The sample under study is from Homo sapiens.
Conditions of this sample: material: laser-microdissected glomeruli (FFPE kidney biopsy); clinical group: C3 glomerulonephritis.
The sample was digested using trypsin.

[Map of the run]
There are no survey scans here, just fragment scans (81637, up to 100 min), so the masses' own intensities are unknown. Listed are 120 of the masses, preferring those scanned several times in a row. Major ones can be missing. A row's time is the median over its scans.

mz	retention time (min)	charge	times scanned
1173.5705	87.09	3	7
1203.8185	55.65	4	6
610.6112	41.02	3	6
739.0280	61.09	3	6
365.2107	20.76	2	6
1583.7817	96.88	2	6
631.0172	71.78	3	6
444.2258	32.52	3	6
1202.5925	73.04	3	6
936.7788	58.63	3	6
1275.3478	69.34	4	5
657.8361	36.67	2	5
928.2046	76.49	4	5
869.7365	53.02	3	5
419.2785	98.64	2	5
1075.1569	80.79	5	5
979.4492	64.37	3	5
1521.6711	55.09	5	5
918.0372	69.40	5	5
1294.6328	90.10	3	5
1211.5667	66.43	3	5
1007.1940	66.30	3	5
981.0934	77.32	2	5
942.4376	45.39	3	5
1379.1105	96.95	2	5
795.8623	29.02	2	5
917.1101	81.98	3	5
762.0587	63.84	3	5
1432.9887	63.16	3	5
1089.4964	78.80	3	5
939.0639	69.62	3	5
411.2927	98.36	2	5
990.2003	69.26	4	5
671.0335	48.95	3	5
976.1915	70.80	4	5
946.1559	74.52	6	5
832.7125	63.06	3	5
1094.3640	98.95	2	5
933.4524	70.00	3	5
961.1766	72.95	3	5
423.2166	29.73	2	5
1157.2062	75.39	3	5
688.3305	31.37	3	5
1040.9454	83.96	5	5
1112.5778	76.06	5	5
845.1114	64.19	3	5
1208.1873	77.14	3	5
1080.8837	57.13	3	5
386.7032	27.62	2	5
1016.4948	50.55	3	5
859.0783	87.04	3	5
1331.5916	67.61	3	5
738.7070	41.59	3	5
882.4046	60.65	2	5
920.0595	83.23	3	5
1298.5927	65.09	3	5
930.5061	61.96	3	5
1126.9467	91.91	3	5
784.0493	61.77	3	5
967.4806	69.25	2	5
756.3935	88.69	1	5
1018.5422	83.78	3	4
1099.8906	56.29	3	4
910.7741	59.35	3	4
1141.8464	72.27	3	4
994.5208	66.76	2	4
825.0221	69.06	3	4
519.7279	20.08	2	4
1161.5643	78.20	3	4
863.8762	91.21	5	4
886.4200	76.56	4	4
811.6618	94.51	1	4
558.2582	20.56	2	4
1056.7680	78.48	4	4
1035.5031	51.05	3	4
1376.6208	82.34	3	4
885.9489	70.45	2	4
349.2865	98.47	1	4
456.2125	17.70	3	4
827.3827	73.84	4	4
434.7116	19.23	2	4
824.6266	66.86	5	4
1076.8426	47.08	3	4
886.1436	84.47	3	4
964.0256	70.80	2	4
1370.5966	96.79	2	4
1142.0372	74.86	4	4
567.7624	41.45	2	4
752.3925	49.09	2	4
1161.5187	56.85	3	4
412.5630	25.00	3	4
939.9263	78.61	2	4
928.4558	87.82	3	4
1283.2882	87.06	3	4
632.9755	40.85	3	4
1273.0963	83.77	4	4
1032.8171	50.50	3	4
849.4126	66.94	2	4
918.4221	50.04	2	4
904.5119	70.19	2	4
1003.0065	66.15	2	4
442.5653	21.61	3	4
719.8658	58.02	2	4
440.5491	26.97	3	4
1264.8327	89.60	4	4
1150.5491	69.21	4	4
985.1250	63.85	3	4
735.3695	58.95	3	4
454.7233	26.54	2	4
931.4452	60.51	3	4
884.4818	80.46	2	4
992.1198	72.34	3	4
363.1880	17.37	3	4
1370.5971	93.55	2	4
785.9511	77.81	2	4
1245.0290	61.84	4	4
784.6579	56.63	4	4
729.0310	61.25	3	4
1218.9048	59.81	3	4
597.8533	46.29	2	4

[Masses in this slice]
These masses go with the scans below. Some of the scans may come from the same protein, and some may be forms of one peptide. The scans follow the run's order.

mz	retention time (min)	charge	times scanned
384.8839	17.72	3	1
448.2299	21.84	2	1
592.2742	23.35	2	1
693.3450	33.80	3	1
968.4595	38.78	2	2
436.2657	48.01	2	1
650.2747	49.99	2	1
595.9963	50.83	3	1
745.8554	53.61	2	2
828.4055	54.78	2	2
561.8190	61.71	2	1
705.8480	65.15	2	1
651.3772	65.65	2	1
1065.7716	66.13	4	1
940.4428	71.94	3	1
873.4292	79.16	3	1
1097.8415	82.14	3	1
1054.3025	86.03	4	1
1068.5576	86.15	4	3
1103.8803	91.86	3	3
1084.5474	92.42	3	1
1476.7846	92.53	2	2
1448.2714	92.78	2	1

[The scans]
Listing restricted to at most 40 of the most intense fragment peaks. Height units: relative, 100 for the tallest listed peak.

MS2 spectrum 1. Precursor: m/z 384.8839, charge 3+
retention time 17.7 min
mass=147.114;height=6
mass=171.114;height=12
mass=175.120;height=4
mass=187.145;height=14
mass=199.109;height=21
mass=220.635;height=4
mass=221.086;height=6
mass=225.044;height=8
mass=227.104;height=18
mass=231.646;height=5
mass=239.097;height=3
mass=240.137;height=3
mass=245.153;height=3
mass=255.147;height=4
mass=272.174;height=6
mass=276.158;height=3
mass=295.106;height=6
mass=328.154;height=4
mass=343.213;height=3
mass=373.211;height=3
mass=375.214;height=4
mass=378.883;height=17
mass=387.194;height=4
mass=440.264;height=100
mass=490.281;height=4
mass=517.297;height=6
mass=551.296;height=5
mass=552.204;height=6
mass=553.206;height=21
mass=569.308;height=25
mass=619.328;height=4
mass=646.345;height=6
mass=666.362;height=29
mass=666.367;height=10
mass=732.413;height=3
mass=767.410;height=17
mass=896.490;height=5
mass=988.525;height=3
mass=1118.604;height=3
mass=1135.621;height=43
Fragment ions: {"147.114": "y1", "276.158": "y2", "517.297": "y4", "646.345": "y5", "896.490": "y7", "387.194": "y3-NH3", "240.137": "b2-NH3", "490.281": "b4-NH3", "245.153": "b4-H2O++", "619.328": "b5-NH3", "732.413": "b6-NH3", "988.525": "b8-H2O", "378.883": "precursor-H2O+++"}
Leading candidate: QKLHELQEK
Conf.: near certain, 99%
Probable second peptide in the scan: TPEPAPR, charge 2, m/z 384.21; its peaks: y1 175.120, b2 199.109, y2 272.174, b3 328.154, y3 343.213, y4 440.264, y5 569.308, y6 666.362

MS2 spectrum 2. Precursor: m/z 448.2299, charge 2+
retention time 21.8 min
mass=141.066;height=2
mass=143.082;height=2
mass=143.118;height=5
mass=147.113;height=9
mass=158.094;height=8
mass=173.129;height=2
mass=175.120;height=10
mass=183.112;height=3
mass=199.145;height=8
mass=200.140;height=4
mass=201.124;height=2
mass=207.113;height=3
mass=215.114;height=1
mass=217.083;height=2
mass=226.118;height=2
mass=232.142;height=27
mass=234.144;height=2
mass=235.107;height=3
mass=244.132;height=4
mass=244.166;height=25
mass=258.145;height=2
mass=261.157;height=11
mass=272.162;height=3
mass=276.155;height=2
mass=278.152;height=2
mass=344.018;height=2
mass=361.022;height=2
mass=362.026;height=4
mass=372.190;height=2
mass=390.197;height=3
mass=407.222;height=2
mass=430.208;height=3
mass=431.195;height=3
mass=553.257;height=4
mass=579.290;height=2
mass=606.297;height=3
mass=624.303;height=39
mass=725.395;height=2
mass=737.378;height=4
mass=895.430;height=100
Fragment ions: {"147.113": "y1", "276.155": "y2", "390.197": "y3", "624.303": "y5", "201.124": "b2", "272.162": "b3", "258.145": "y2-H2O", "372.190": "y3-H2O", "606.297": "y5-H2O", "183.112": "b2-H2O", "173.129": "a2", "244.166": "a3"}
Leading candidate: ISASFNEK
Conf.: near certain, 98%

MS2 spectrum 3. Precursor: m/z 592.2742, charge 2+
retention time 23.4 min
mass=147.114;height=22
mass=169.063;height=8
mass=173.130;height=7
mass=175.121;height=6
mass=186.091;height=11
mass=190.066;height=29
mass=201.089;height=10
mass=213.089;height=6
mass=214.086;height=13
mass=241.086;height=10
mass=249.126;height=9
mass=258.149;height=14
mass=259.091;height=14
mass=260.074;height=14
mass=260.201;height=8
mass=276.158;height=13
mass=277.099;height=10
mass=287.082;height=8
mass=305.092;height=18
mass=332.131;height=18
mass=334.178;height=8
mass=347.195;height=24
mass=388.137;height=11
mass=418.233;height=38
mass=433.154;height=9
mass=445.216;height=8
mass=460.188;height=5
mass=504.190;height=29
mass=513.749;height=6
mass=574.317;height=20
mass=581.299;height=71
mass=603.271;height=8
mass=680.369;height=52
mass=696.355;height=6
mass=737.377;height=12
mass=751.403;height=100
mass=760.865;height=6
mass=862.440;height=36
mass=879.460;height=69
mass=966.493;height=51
Fragment ions: {"147.114": "y1", "276.158": "y2", "347.195": "y3", "418.233": "y4", "581.299": "y5", "680.369": "y6", "751.403": "y7", "879.460": "y8", "966.493": "y9", "305.092": "b2", "433.154": "b3", "504.190": "b4", "258.149": "y2-H2O", "862.440": "y8-NH3", "287.082": "b2-H2O", "190.066": "a1", "277.099": "a2", "201.089": "AE internal", "334.178": "AVY internal"}
Leading candidate: [Carbamidomethyl]-C[Carbamidomethyl]SQAVYAAEK
Conf.: very likely, 90%

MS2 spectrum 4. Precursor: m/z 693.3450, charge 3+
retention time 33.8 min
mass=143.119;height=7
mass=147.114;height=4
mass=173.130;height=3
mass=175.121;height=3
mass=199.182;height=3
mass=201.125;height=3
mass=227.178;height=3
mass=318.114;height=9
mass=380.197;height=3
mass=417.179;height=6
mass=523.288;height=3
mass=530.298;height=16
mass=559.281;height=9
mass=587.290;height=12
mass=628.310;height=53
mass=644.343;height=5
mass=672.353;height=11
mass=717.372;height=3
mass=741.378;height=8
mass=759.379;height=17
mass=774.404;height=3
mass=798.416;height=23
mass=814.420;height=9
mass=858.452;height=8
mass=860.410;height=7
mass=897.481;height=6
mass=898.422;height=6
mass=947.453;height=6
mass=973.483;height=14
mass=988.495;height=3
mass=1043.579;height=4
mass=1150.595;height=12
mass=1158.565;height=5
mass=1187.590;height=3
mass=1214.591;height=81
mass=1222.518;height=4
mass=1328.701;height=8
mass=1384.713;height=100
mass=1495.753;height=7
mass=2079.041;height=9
Fragment ions: {"147.114": "y1", "774.404": "b7", "1043.579": "b10", "1495.753": "b14"}
Leading candidate: K[Methyl]NLDSTTVAVHGEEIYC[Carbamidomethyl]K
Conf.: long shot, 35%

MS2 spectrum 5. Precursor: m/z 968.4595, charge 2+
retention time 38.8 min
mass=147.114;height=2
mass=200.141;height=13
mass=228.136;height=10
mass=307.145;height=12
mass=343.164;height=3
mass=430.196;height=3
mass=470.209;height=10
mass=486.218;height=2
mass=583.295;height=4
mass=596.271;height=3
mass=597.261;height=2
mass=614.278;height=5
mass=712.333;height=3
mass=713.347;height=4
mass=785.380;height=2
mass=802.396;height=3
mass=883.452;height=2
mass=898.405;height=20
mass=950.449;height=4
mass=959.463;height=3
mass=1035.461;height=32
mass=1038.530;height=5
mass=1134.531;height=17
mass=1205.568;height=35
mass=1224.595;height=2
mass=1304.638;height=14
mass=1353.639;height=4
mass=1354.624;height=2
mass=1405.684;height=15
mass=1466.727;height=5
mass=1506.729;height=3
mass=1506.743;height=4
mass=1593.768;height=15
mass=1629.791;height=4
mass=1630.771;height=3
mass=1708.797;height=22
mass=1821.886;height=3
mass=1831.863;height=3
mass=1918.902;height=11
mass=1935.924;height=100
Fragment ions: {"147.114": "y1", "307.145": "y2", "470.209": "y3", "583.295": "y4", "712.333": "y5", "898.405": "y7", "1035.461": "y8", "1134.531": "y9", "1205.568": "y10", "1304.638": "y11", "1405.684": "y12", "1506.729": "y13", "1593.768": "y14", "1708.797": "y15", "1821.886": "y16", "228.136": "b2", "343.164": "b3", "430.196": "b4", "802.396": "b8", "1038.530": "b10", "1224.595": "b12", "1353.639": "b13", "1466.727": "b14", "1629.791": "b15", "614.278": "b6-H2O", "713.347": "b7-H2O", "785.380": "b8-NH3", "883.452": "b9-H2O", "200.141": "a2", "959.463": "precursor-H2O++", "1935.924": "precursor"}
Leading candidate: NLDSTTVAVHGEEIYC[Carbamidomethyl]K
Conf.: near certain, 99%

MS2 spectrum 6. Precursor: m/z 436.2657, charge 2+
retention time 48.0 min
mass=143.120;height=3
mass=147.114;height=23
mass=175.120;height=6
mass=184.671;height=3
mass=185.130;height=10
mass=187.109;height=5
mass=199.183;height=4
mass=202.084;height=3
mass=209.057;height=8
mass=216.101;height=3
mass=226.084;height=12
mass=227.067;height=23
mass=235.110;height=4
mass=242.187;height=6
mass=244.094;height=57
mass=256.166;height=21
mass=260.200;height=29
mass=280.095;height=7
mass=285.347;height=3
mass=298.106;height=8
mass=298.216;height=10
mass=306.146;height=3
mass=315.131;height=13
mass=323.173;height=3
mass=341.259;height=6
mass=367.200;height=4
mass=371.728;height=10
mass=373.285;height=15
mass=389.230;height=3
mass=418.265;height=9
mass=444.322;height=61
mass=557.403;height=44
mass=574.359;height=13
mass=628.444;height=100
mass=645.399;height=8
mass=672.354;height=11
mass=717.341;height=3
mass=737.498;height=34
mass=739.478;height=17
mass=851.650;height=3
Fragment ions: {"147.114": "y1", "260.200": "y2", "373.285": "y3", "444.322": "y4", "557.403": "y5", "628.444": "y6", "244.094": "b2", "315.131": "b3", "242.187": "y2-H2O", "739.478": "y7-NH3", "226.084": "b2-H2O", "227.067": "b2-NH3", "298.106": "b3-NH3", "216.101": "a2", "185.130": "AI internal", "256.166": "AIA internal", "298.216": "IAL internal"}
Leading candidate: DQAIALLK
Conf.: near certain, 99%

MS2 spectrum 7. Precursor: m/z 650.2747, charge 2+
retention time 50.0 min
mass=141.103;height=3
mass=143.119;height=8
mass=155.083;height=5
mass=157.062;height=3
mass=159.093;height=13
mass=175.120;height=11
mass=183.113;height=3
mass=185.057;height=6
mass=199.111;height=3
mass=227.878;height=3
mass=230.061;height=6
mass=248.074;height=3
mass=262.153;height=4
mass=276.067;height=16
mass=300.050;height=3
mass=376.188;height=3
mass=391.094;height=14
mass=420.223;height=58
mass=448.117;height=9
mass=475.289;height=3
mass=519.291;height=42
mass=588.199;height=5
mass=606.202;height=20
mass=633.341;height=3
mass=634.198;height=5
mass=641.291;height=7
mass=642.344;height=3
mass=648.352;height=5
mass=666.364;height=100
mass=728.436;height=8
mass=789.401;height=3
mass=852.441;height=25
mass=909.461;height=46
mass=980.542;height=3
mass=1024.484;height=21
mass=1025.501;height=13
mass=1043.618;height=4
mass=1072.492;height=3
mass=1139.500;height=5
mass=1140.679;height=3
Fragment ions: {"175.120": "y1", "262.153": "y2", "420.223": "y4", "519.291": "y5", "666.364": "y6", "852.441": "y7", "909.461": "y8", "1024.484": "y9", "276.067": "b2", "391.094": "b3", "448.117": "b4", "634.198": "b5", "648.352": "y6-H2O", "248.074": "a2", "606.202": "a5", "159.093": "imm(W)"}
Leading candidate: C[Carbamidomethyl]DDGWFVGTSR
Conf.: near certain, 99%

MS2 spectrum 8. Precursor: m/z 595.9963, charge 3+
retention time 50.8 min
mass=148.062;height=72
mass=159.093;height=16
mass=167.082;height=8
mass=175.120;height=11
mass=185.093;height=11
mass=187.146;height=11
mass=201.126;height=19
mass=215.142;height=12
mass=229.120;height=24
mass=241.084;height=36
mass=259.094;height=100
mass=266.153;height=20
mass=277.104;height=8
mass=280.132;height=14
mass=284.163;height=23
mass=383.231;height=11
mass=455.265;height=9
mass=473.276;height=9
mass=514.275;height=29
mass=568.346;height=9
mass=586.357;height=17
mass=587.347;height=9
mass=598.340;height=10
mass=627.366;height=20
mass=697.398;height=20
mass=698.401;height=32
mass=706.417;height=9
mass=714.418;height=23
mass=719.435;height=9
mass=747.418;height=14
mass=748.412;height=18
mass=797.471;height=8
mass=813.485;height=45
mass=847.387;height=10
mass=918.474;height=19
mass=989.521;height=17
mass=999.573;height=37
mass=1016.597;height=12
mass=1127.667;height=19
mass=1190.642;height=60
Fragment ions: {"148.062": "y1", "277.104": "y2", "473.276": "b5", "586.357": "b6", "714.418": "b7", "813.485": "b8", "999.573": "b9", "1127.667": "b10", "259.094": "y2-H2O", "748.412": "y13-H2O++", "455.265": "b5-H2O", "568.346": "b6-H2O", "697.398": "b7-NH3", "167.082": "PS-H2O internal", "185.093": "PS internal", "187.146": "TI-CO internal", "201.126": "VT internal", "215.142": "TI internal", "229.120": "VE internal", "266.153": "PSV-H2O internal", "284.163": "PSV internal", "383.231": "PSVV internal", "159.093": "imm(W)"}
Leading candidate: KSGVTIQVWKPSVVEE
Conf.: near certain, 99%

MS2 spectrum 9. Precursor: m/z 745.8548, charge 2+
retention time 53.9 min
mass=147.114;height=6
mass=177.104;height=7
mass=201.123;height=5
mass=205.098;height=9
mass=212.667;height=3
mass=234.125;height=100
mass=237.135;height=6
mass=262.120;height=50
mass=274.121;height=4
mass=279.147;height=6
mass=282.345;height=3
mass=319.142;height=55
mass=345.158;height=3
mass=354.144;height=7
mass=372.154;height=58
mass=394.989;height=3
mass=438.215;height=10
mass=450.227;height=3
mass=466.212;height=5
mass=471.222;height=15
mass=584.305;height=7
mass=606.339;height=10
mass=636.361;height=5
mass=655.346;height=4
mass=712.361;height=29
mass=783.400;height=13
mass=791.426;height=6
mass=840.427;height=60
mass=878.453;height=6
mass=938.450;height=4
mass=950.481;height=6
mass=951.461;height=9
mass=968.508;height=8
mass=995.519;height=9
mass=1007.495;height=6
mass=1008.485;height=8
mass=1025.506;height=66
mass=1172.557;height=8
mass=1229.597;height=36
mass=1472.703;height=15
Fragment ions: {"372.154": "y3", "471.222": "y4", "584.305": "y5", "655.346": "y6", "712.361": "y7", "783.400": "y8", "840.427": "y9", "1025.506": "y11", "1229.597": "y13", "262.120": "b2", "319.142": "b3", "466.212": "b4", "354.144": "y3-H2O", "950.481": "y10-H2O", "951.461": "y10-NH3", "1007.495": "y11-H2O", "1008.485": "y11-NH3", "234.125": "a2", "438.215": "a4", "177.104": "FG-CO internal", "205.098": "FG internal", "237.135": "VH internal"}
Leading candidate: [Carbamidomethyl]-GFGFGQGAGALVHSE
Conf.: likely, 70%

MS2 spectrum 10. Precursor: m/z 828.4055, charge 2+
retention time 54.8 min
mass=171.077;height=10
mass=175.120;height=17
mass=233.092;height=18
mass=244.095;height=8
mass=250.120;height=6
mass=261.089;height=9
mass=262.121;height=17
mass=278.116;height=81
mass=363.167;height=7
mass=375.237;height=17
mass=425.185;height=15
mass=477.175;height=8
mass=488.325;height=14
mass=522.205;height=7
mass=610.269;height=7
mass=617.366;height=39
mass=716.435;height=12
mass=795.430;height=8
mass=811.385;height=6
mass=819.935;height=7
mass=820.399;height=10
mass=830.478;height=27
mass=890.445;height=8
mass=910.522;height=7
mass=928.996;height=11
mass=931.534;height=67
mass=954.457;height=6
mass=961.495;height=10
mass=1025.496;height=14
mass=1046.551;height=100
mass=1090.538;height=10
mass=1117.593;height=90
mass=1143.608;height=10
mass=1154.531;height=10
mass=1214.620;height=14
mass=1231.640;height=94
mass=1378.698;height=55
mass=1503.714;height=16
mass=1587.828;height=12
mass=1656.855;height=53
Fragment ions: {"175.120": "y1", "375.237": "y3", "488.325": "y4", "617.366": "y5", "716.435": "y6", "830.478": "y7", "931.534": "y8", "1046.551": "y9", "1117.593": "y10", "1231.640": "y11", "1378.698": "y12", "278.116": "b2", "425.185": "b3", "610.269": "b5", "1214.620": "y11-NH3", "261.089": "b2-NH3", "522.205": "b4-NH3", "250.120": "a2", "262.121": "NF internal"}
Leading candidate: YNFNADTNVELSLR
Conf.: near certain, 99%

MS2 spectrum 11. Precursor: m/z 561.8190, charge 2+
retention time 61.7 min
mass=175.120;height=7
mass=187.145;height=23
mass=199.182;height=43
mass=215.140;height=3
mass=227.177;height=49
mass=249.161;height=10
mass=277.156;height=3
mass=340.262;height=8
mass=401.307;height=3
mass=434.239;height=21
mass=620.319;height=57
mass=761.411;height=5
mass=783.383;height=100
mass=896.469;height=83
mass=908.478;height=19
Fragment ions: {"175.120": "y1", "434.239": "y4", "620.319": "y5", "783.383": "y6", "896.469": "y7", "227.177": "b2", "340.262": "b3", "199.182": "a2", "249.161": "IY-CO internal", "277.156": "IY internal"}
Leading candidate: LLIYWASTR
Conf.: near certain, 99%

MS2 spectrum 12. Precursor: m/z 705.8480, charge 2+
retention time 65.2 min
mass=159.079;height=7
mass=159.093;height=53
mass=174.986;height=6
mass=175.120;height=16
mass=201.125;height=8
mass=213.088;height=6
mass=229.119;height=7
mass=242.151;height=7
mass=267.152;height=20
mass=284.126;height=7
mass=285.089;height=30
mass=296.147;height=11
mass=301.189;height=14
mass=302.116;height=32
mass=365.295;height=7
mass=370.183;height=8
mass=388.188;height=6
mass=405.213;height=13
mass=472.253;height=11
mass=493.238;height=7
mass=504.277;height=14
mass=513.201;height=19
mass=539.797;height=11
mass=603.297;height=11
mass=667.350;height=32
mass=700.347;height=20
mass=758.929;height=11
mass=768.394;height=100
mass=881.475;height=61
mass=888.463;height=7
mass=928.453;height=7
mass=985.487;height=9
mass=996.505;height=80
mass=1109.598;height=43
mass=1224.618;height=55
Fragment ions: {"175.120": "y1", "405.213": "y3", "504.277": "y4", "667.350": "y5", "768.394": "y6", "881.475": "y7", "996.505": "y8", "1109.598": "y9", "1224.618": "y10", "302.116": "b2", "388.188": "y3-NH3", "201.125": "VT internal", "229.119": "DL internal", "159.093": "imm(W)"}
Leading candidate: WDLDLTYVTER
Conf.: near certain, 99%

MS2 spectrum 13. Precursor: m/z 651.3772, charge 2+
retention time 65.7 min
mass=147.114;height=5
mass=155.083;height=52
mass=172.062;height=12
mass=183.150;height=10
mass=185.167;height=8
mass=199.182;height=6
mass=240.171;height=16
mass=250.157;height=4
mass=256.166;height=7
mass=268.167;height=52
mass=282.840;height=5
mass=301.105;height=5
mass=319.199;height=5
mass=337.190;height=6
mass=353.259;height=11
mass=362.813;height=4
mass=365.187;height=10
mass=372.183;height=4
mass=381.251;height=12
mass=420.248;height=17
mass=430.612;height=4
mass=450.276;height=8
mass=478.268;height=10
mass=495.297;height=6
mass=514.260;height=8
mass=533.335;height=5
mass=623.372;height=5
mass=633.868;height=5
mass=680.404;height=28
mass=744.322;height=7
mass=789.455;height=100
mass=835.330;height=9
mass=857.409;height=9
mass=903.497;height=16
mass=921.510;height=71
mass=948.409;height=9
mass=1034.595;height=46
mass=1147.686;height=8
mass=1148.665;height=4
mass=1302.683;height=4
Fragment ions: {"147.114": "y1", "921.510": "y8", "1034.595": "y9", "1147.686": "y10", "155.083": "b2", "268.167": "b3", "381.251": "b4", "903.497": "y8-H2O", "250.157": "b3-H2O", "240.171": "a3", "353.259": "a4"}
Leading candidate: PGLIYNIGIDVK
Conf.: toss-up, 40%

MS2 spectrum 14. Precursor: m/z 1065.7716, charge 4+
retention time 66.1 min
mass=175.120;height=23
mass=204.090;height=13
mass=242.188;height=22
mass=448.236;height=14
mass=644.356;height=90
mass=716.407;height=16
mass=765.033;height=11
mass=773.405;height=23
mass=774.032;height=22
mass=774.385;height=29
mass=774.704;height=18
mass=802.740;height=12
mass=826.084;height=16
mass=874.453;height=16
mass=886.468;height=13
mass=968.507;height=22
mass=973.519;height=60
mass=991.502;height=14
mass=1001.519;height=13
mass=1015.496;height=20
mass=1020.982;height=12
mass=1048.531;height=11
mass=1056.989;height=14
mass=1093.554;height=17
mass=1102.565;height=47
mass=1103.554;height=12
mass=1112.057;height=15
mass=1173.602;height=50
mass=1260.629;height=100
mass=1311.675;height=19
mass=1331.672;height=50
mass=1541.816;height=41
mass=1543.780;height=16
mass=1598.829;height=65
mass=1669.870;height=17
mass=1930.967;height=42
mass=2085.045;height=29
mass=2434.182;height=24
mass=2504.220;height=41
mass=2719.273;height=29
Fragment ions: {"175.120": "y1", "448.236": "y3", "644.356": "y5", "773.405": "y6", "973.519": "y8", "1102.565": "y9", "1173.602": "y10", "1260.629": "y11", "1331.672": "y12", "1541.816": "y14", "1598.829": "y15", "1669.870": "y16", "242.188": "b2", "774.032": "b20+++", "2504.220": "b22", "2719.273": "b25", "716.407": "b6-H3PO4", "1930.967": "b17-H3PO4", "2085.045": "b19-H3PO4"}
Leading candidate: KLS[Phospho]YEIPTEEGGDRYPLPGHLASAGPLASAESLEPVSWR
Conf.: very likely, 85%

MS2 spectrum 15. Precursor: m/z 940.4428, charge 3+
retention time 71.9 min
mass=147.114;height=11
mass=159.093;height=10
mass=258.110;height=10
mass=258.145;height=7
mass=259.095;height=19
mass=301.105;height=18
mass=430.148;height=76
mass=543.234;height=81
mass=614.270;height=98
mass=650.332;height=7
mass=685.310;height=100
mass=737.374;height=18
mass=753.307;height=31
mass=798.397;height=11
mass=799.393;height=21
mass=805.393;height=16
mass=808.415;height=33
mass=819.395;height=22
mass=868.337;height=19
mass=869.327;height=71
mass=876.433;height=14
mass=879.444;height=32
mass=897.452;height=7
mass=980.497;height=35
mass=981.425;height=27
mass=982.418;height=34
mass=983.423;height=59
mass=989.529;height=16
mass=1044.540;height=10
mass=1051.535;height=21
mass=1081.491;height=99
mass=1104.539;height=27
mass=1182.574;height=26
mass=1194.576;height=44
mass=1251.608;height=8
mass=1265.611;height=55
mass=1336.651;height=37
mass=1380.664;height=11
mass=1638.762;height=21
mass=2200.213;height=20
Fragment ions: none made
Leading candidate: no confident match

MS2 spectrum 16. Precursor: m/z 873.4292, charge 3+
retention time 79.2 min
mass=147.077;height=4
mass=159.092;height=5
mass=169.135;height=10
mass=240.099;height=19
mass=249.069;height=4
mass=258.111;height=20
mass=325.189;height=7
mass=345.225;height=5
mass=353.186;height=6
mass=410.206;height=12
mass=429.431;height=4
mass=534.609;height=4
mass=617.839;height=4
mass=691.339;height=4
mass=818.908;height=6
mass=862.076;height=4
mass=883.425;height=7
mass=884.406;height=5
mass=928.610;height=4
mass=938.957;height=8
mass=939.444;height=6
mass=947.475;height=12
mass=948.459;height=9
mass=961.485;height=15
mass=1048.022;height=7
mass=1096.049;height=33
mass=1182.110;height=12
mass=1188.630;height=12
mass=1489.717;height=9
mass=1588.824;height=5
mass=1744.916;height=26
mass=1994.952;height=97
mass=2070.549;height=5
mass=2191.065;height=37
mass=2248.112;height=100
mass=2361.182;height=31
Fragment ions: {"345.225": "y3", "961.485": "y8", "1188.630": "y10", "1489.717": "y12", "818.908": "y13++", "883.425": "y14++", "1994.952": "y16", "2191.065": "y18", "1096.049": "y18++", "2248.112": "y19", "2361.182": "y20", "258.111": "b2", "938.957": "y15-NH3++", "240.099": "b2-H2O", "353.186": "b3-H2O", "410.206": "b4-H2O", "159.092": "imm(W)"}
Leading candidate: EQLGPVTQEFWDNLEKETEGLR
Conf.: very likely, 90%

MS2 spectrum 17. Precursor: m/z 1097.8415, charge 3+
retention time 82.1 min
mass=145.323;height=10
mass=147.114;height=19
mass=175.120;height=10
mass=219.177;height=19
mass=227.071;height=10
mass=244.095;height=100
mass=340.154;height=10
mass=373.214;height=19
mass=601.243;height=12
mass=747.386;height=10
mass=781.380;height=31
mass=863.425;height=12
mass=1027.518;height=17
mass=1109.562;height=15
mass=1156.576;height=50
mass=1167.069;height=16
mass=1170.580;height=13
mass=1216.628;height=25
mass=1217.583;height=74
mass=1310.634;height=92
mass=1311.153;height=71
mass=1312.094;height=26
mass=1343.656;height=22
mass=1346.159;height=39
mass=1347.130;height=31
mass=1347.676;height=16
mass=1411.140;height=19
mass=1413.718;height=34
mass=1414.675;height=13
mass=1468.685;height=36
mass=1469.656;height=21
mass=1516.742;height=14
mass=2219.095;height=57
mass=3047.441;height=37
Fragment ions: {"147.114": "y1", "373.214": "y3", "781.380": "y7", "1027.518": "y9", "1156.576": "y10", "1413.718": "y13", "1109.562": "y19++", "1167.069": "y20++", "1217.583": "y21++", "1310.634": "y22++", "1346.159": "y23++", "244.095": "b2", "863.425": "y8-NH3", "227.071": "b2-NH3", "340.154": "b3-NH3"}
Leading candidate: DQLDEAWTDERFPFQASVEFVFSSSPEK
Conf.: very likely, 90%

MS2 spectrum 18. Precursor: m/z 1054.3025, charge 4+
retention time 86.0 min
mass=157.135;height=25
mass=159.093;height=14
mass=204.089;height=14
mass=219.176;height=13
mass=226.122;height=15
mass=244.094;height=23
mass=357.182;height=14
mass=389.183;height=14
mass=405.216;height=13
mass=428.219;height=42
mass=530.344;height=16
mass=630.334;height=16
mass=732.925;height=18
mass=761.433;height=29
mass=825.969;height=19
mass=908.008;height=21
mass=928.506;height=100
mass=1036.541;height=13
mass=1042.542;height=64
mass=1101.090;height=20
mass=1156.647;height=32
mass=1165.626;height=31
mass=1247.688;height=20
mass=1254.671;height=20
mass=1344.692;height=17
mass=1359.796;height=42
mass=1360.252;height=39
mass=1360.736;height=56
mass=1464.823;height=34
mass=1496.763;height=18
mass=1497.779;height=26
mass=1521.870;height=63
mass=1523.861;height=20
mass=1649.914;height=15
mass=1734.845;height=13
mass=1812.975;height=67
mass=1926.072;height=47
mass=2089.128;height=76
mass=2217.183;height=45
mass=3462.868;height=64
Fragment ions: {"530.344": "y4", "928.506": "y7", "1042.542": "y8", "1464.823": "y12", "732.925": "y12++", "1521.870": "y13", "761.433": "y13++", "1649.914": "y14", "1812.975": "y15", "1926.072": "y16", "2089.128": "y17", "2217.183": "y18", "1165.626": "y19++", "428.219": "b4", "1496.763": "b12", "1036.541": "y17-NH3++", "1156.647": "y19-H2O++", "157.135": "a2", "244.094": "NE internal", "389.183": "PQY internal", "405.216": "QYL internal", "159.093": "imm(W)", "1497.779": "b12 iso1"}
Leading candidate: ALNEINQFYQKFPQYLQYLYQGPIVLNPWDQVKR
Conf.: very likely, 90%

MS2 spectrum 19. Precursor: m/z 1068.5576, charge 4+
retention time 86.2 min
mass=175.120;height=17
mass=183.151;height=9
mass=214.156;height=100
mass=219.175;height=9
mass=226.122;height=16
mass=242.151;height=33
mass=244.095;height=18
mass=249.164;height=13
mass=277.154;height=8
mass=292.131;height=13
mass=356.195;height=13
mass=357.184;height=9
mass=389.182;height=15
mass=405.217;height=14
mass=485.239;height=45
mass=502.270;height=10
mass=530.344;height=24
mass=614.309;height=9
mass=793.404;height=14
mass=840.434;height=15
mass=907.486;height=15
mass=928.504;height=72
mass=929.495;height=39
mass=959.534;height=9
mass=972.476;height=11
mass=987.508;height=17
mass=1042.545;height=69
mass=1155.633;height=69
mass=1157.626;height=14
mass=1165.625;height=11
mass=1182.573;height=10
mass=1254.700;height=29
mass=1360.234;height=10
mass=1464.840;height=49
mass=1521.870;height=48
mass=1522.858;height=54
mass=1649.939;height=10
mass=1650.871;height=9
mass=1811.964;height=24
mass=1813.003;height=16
Fragment ions: {"175.120": "y1", "530.344": "y4", "928.504": "y7", "1042.545": "y8", "1155.633": "y9", "1254.700": "y10", "1464.840": "y12", "1521.870": "y13", "1649.939": "y14", "1813.003": "y15", "1165.625": "y19++", "242.151": "b2", "356.195": "b3", "485.239": "b4", "840.434": "b7", "987.508": "b8", "1650.871": "b13", "214.156": "a2", "226.122": "PQ internal", "244.095": "NE internal", "292.131": "YQ internal", "389.182": "PQY internal", "405.217": "QYL internal", "502.270": "PQYL internal"}
Leading candidate: [Carbamidomethyl]-ALNEINQFYQKFPQYLQYLYQGPIVLNPWDQVKR
Conf.: toss-up, 40%

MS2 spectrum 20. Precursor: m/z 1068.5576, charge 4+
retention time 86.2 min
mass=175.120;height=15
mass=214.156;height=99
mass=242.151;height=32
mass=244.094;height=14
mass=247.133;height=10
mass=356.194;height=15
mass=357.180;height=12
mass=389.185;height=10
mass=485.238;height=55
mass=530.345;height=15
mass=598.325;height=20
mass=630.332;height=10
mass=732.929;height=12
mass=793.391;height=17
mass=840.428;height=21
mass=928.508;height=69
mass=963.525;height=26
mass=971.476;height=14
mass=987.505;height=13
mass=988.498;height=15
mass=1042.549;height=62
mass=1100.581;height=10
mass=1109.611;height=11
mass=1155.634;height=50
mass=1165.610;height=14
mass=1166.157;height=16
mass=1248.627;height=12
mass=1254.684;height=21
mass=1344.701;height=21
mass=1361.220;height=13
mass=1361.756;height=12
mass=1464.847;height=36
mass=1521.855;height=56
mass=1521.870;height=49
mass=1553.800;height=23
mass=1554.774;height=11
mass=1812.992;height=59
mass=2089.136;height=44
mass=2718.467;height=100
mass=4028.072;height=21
Relative to scan 18, the neutral mass is about 57.02 Da heavier. Recurring here: scan 18's y4, y7, y8, y12, y12++, y13, y15 and y17. Moved by the same mass: scan 18's b4 to 485.238, b12 to 1553.800.
Fragment ions: {"175.120": "y1", "530.345": "y4", "928.508": "y7", "1042.549": "y8", "1155.634": "y9", "1254.684": "y10", "1464.847": "y12", "732.929": "y12++", "1521.855": "y13", "1812.992": "y15", "963.525": "y16++", "2089.136": "y17", "2718.467": "y22", "242.151": "b2", "356.194": "b3", "485.238": "b4", "598.325": "b5", "840.428": "b7", "987.505": "b8", "1553.800": "b12", "971.476": "b15++", "1100.581": "y18-NH3++", "214.156": "a2", "244.094": "NE internal", "357.180": "LNE internal", "389.185": "PQY internal", "630.332": "PQYLQ internal", "793.391": "PQYLQY internal"}
Leading candidate: [Carbamidomethyl]-ALNEINQFYQKFPQYLQYLYQGPIVLNPWDQVKR
Conf.: likely, 70%

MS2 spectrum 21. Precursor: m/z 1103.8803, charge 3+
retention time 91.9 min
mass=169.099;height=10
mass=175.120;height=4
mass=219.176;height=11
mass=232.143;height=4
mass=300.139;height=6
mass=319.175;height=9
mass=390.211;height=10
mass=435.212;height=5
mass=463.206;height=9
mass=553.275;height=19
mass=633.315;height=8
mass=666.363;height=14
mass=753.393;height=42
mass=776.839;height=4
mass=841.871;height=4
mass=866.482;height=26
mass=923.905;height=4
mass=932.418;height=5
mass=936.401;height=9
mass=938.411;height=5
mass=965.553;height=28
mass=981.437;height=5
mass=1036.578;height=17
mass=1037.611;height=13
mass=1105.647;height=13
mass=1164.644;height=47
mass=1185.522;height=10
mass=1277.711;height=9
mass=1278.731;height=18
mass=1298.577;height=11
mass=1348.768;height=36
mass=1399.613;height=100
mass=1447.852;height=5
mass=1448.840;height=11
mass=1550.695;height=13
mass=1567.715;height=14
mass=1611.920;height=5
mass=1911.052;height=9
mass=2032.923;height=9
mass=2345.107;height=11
Fragment ions: {"175.120": "y1", "232.143": "y2", "319.175": "y3", "390.211": "y4", "553.275": "y5", "666.363": "y6", "753.393": "y7", "866.482": "y8", "965.553": "y9", "1036.578": "y10", "1164.644": "y11", "1277.711": "y12", "1348.768": "y13", "1447.852": "y14", "2032.923": "b17", "2345.107": "b20", "1550.695": "b13-H2O", "169.099": "PA internal", "300.139": "PAM internal", "463.206": "PAMY internal", "633.315": "PAMYVA internal"}
Leading candidate: [Acetyl]-MTQIM[Oxidation]FETFNVPAMYVAIQAVLSLYASGR
Conf.: long shot, 30%
Close rivals: [Acetyl]-M[Oxidation]TQIMFETFNVPAMYVAIQAVLSLYASGR, long shot, 10%; [Acetyl]-MTQIMFETFNVPAM[Oxidation]YVAIQAVLSLYASGR, long shot, 10%; [Acetyl]-MTQIMFETFNVP[Oxidation]AMYVAIQAVLSLYASGR, long shot, 5%
The fragments leave the site open.

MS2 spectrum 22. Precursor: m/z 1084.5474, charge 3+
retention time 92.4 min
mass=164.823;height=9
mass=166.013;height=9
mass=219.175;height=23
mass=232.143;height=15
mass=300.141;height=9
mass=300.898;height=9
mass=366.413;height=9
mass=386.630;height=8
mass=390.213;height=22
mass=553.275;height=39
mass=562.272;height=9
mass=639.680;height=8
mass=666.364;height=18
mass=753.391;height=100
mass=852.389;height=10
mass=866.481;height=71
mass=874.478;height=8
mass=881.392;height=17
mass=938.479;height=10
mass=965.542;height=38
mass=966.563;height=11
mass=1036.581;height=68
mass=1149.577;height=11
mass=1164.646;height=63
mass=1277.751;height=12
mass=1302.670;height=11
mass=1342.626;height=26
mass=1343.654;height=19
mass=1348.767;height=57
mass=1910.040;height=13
Fragment ions: {"232.143": "y2", "390.213": "y4", "553.275": "y5", "666.364": "y6", "753.391": "y7", "866.481": "y8", "965.542": "y9", "1036.581": "y10", "1164.646": "y11", "1277.751": "y12", "1348.767": "y13", "1910.040": "y18", "881.392": "b7", "1342.626": "b11", "300.141": "PAM internal", "562.272": "PAMYV internal"}
Leading candidate: MTQIMFETFNVPAMYVAIQAVLSLYASGR
Conf.: very likely, 90%

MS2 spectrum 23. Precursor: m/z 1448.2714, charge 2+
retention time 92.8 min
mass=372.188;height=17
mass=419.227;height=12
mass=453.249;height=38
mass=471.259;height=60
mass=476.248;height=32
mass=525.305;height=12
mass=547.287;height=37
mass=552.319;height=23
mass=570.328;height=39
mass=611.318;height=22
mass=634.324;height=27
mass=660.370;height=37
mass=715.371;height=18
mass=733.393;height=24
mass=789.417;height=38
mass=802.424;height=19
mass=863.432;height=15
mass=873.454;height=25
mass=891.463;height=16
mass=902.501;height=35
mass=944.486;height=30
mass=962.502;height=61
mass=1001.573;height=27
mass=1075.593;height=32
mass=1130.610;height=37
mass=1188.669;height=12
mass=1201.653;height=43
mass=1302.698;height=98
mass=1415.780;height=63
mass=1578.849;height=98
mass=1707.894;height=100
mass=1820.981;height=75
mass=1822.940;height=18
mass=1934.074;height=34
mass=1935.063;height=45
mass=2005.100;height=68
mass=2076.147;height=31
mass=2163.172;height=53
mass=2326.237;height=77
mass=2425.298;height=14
Fragment ions: {"419.227": "y4", "476.248": "y5", "547.287": "y6", "660.370": "y7", "789.417": "y8", "902.501": "y9", "1001.573": "y10", "1130.610": "y11", "1201.653": "y12", "1302.698": "y13", "1415.780": "y14", "1578.849": "y15", "1707.894": "y16", "1820.981": "y17", "1934.074": "y18", "2005.100": "y19", "2076.147": "y20", "2163.172": "y21", "2326.237": "y22", "2425.298": "y23", "471.259": "b6", "570.328": "b7", "733.393": "b8", "891.463": "b10", "962.502": "b11", "1075.593": "b12", "1188.669": "b13", "453.249": "b6-H2O", "552.319": "b7-H2O", "802.424": "b9-H2O", "873.454": "b10-H2O", "944.486": "b11-H2O", "1935.063": "y18 iso1"}
Leading candidate: VGATAAVYSAAILEYLTAEVLELAGNASK
Conf.: near certain, 99%

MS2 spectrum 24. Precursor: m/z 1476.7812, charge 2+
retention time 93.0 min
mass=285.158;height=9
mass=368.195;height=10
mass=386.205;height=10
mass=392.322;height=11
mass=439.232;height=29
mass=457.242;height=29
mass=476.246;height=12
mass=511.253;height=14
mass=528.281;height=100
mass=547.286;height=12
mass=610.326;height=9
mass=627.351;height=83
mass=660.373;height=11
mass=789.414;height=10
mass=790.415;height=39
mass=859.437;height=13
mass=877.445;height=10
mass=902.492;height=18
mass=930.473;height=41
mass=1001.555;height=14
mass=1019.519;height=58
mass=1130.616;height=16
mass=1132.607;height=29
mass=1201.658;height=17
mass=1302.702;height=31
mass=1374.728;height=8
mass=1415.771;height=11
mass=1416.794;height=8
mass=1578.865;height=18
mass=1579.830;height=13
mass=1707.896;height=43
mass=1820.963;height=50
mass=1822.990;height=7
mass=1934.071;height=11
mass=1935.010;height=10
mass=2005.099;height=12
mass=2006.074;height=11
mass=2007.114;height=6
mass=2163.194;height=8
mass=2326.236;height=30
Relative to scan 23, the neutral mass is about 57.02 Da heavier. Shared peaks include that scan's y14, y15, y16, y17, y18, y19, y21 and y22. Shifted by that mass: scan 23's b6 to 528.281, b7 to 627.351, b8 to 790.415, b11 to 1019.519, b12 to 1132.607.
Fragment ions: {"476.246": "y5", "547.286": "y6", "660.373": "y7", "789.414": "y8", "902.492": "y9", "1001.555": "y10", "1130.616": "y11", "1201.658": "y12", "1302.702": "y13", "1415.771": "y14", "1578.865": "y15", "1707.896": "y16", "1820.963": "y17", "1934.071": "y18", "2005.099": "y19", "2163.194": "y21", "2326.236": "y22", "285.158": "b3", "386.205": "b4", "457.242": "b5", "528.281": "b6", "627.351": "b7", "790.415": "b8", "877.445": "b9", "1019.519": "b11", "1132.607": "b12", "1374.728": "b14", "1822.990": "b18", "368.195": "b4-H2O", "439.232": "b5-H2O", "859.437": "b9-H2O", "930.473": "b10-H2O"}
Leading candidate: [Carbamidomethyl]-VGATAAVYSAAILEYLTAEVLELAGNASK
Conf.: likely, 75%

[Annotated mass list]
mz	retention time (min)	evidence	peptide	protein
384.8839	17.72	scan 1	QKLHELQEK	APOA1
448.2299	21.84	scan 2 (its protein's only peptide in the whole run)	ISASFNEK	TRAV30 (rests on one peptide)
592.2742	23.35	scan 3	[Carbamidomethyl]-C[Carbamidomethyl]SQAVYAAEK	CSRP1
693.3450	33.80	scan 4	K[Methyl]NLDSTTVAVHGEEIYC[Carbamidomethyl]K (only a guess)	CSRP1, if the peptide is right
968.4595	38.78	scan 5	NLDSTTVAVHGEEIYC[Carbamidomethyl]K	CSRP1
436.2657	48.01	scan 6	DQAIALLK	TNS2
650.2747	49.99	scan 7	C[Carbamidomethyl]DDGWFVGTSR	SORBS2 (or a close relative)
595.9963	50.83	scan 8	KSGVTIQVWKPSVVEE	SYNPO2
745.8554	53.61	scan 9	[Carbamidomethyl]-GFGFGQGAGALVHSE (uncertain)	CSRP1, if the peptide is right
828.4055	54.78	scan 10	YNFNADTNVELSLR	SORBS2
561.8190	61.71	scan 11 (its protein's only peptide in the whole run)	LLIYWASTR	IGKV4-1 (rests on one peptide)
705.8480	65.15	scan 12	WDLDLTYVTER	TNS2
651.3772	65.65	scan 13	PGLIYNIGIDVK (only a guess)	-
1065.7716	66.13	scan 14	KLS[Phospho]YEIPTEEGGDRYPLPGHLASAGPLASAESLEPVSWR	TNS2
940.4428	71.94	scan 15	unknown	-
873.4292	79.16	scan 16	EQLGPVTQEFWDNLEKETEGLR	APOA1
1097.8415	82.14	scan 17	DQLDEAWTDERFPFQASVEFVFSSSPEK	TNS2
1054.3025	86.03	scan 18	ALNEINQFYQKFPQYLQYLYQGPIVLNPWDQVKR	CSN1S2 of Bos taurus, a contaminant
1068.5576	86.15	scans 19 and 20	[Carbamidomethyl]-ALNEINQFYQKFPQYLQYLYQGPIVLNPWDQVKR (uncertain)	CSN1S2 of Bos taurus, a contaminant, if the peptide is right
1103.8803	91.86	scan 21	[Acetyl]-MTQIM[Oxidation]FETFNVPAMYVAIQAVLSLYASGR (only a guess)	ACTC1 (or a close relative), if the peptide is right
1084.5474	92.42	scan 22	MTQIMFETFNVPAMYVAIQAVLSLYASGR	ACTC1 (or a close relative)
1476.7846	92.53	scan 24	[Carbamidomethyl]-VGATAAVYSAAILEYLTAEVLELAGNASK (uncertain)	H2AZ1 (or a close relative), if the peptide is right
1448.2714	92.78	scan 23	VGATAAVYSAAILEYLTAEVLELAGNASK	H2AZ1 (or a close relative)

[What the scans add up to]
- Scans 1 and 16: 2 peptides of Apolipoprotein A-I (APOA1, P02647). These scans cover residues 86-107 and 156-164 of its 267 residues.
- Scans 3 and 5: 2 peptides of Cysteine and glycine-rich protein 1 (CSRP1, P21291). These scans cover residues 43-59 and 122-131 of its 193 residues. Scans 4 and 9 may belong here too.
- Scans 6, 12, 14 and 17: 4 peptides of Tensin-2 (TNS2, Q63HR2). These scans cover residues 129-139, 401-428, 843-881 and 1148-1155 of its 1409 residues.
- Scans 7 and 10: 2 peptides of Sorbin and SH3 domain-containing protein 2 (SORBS2, O94875). These scans cover residues 947-960 and 1074-1084 of its 1100 residues. 1 of the peptides could also come from a close relative.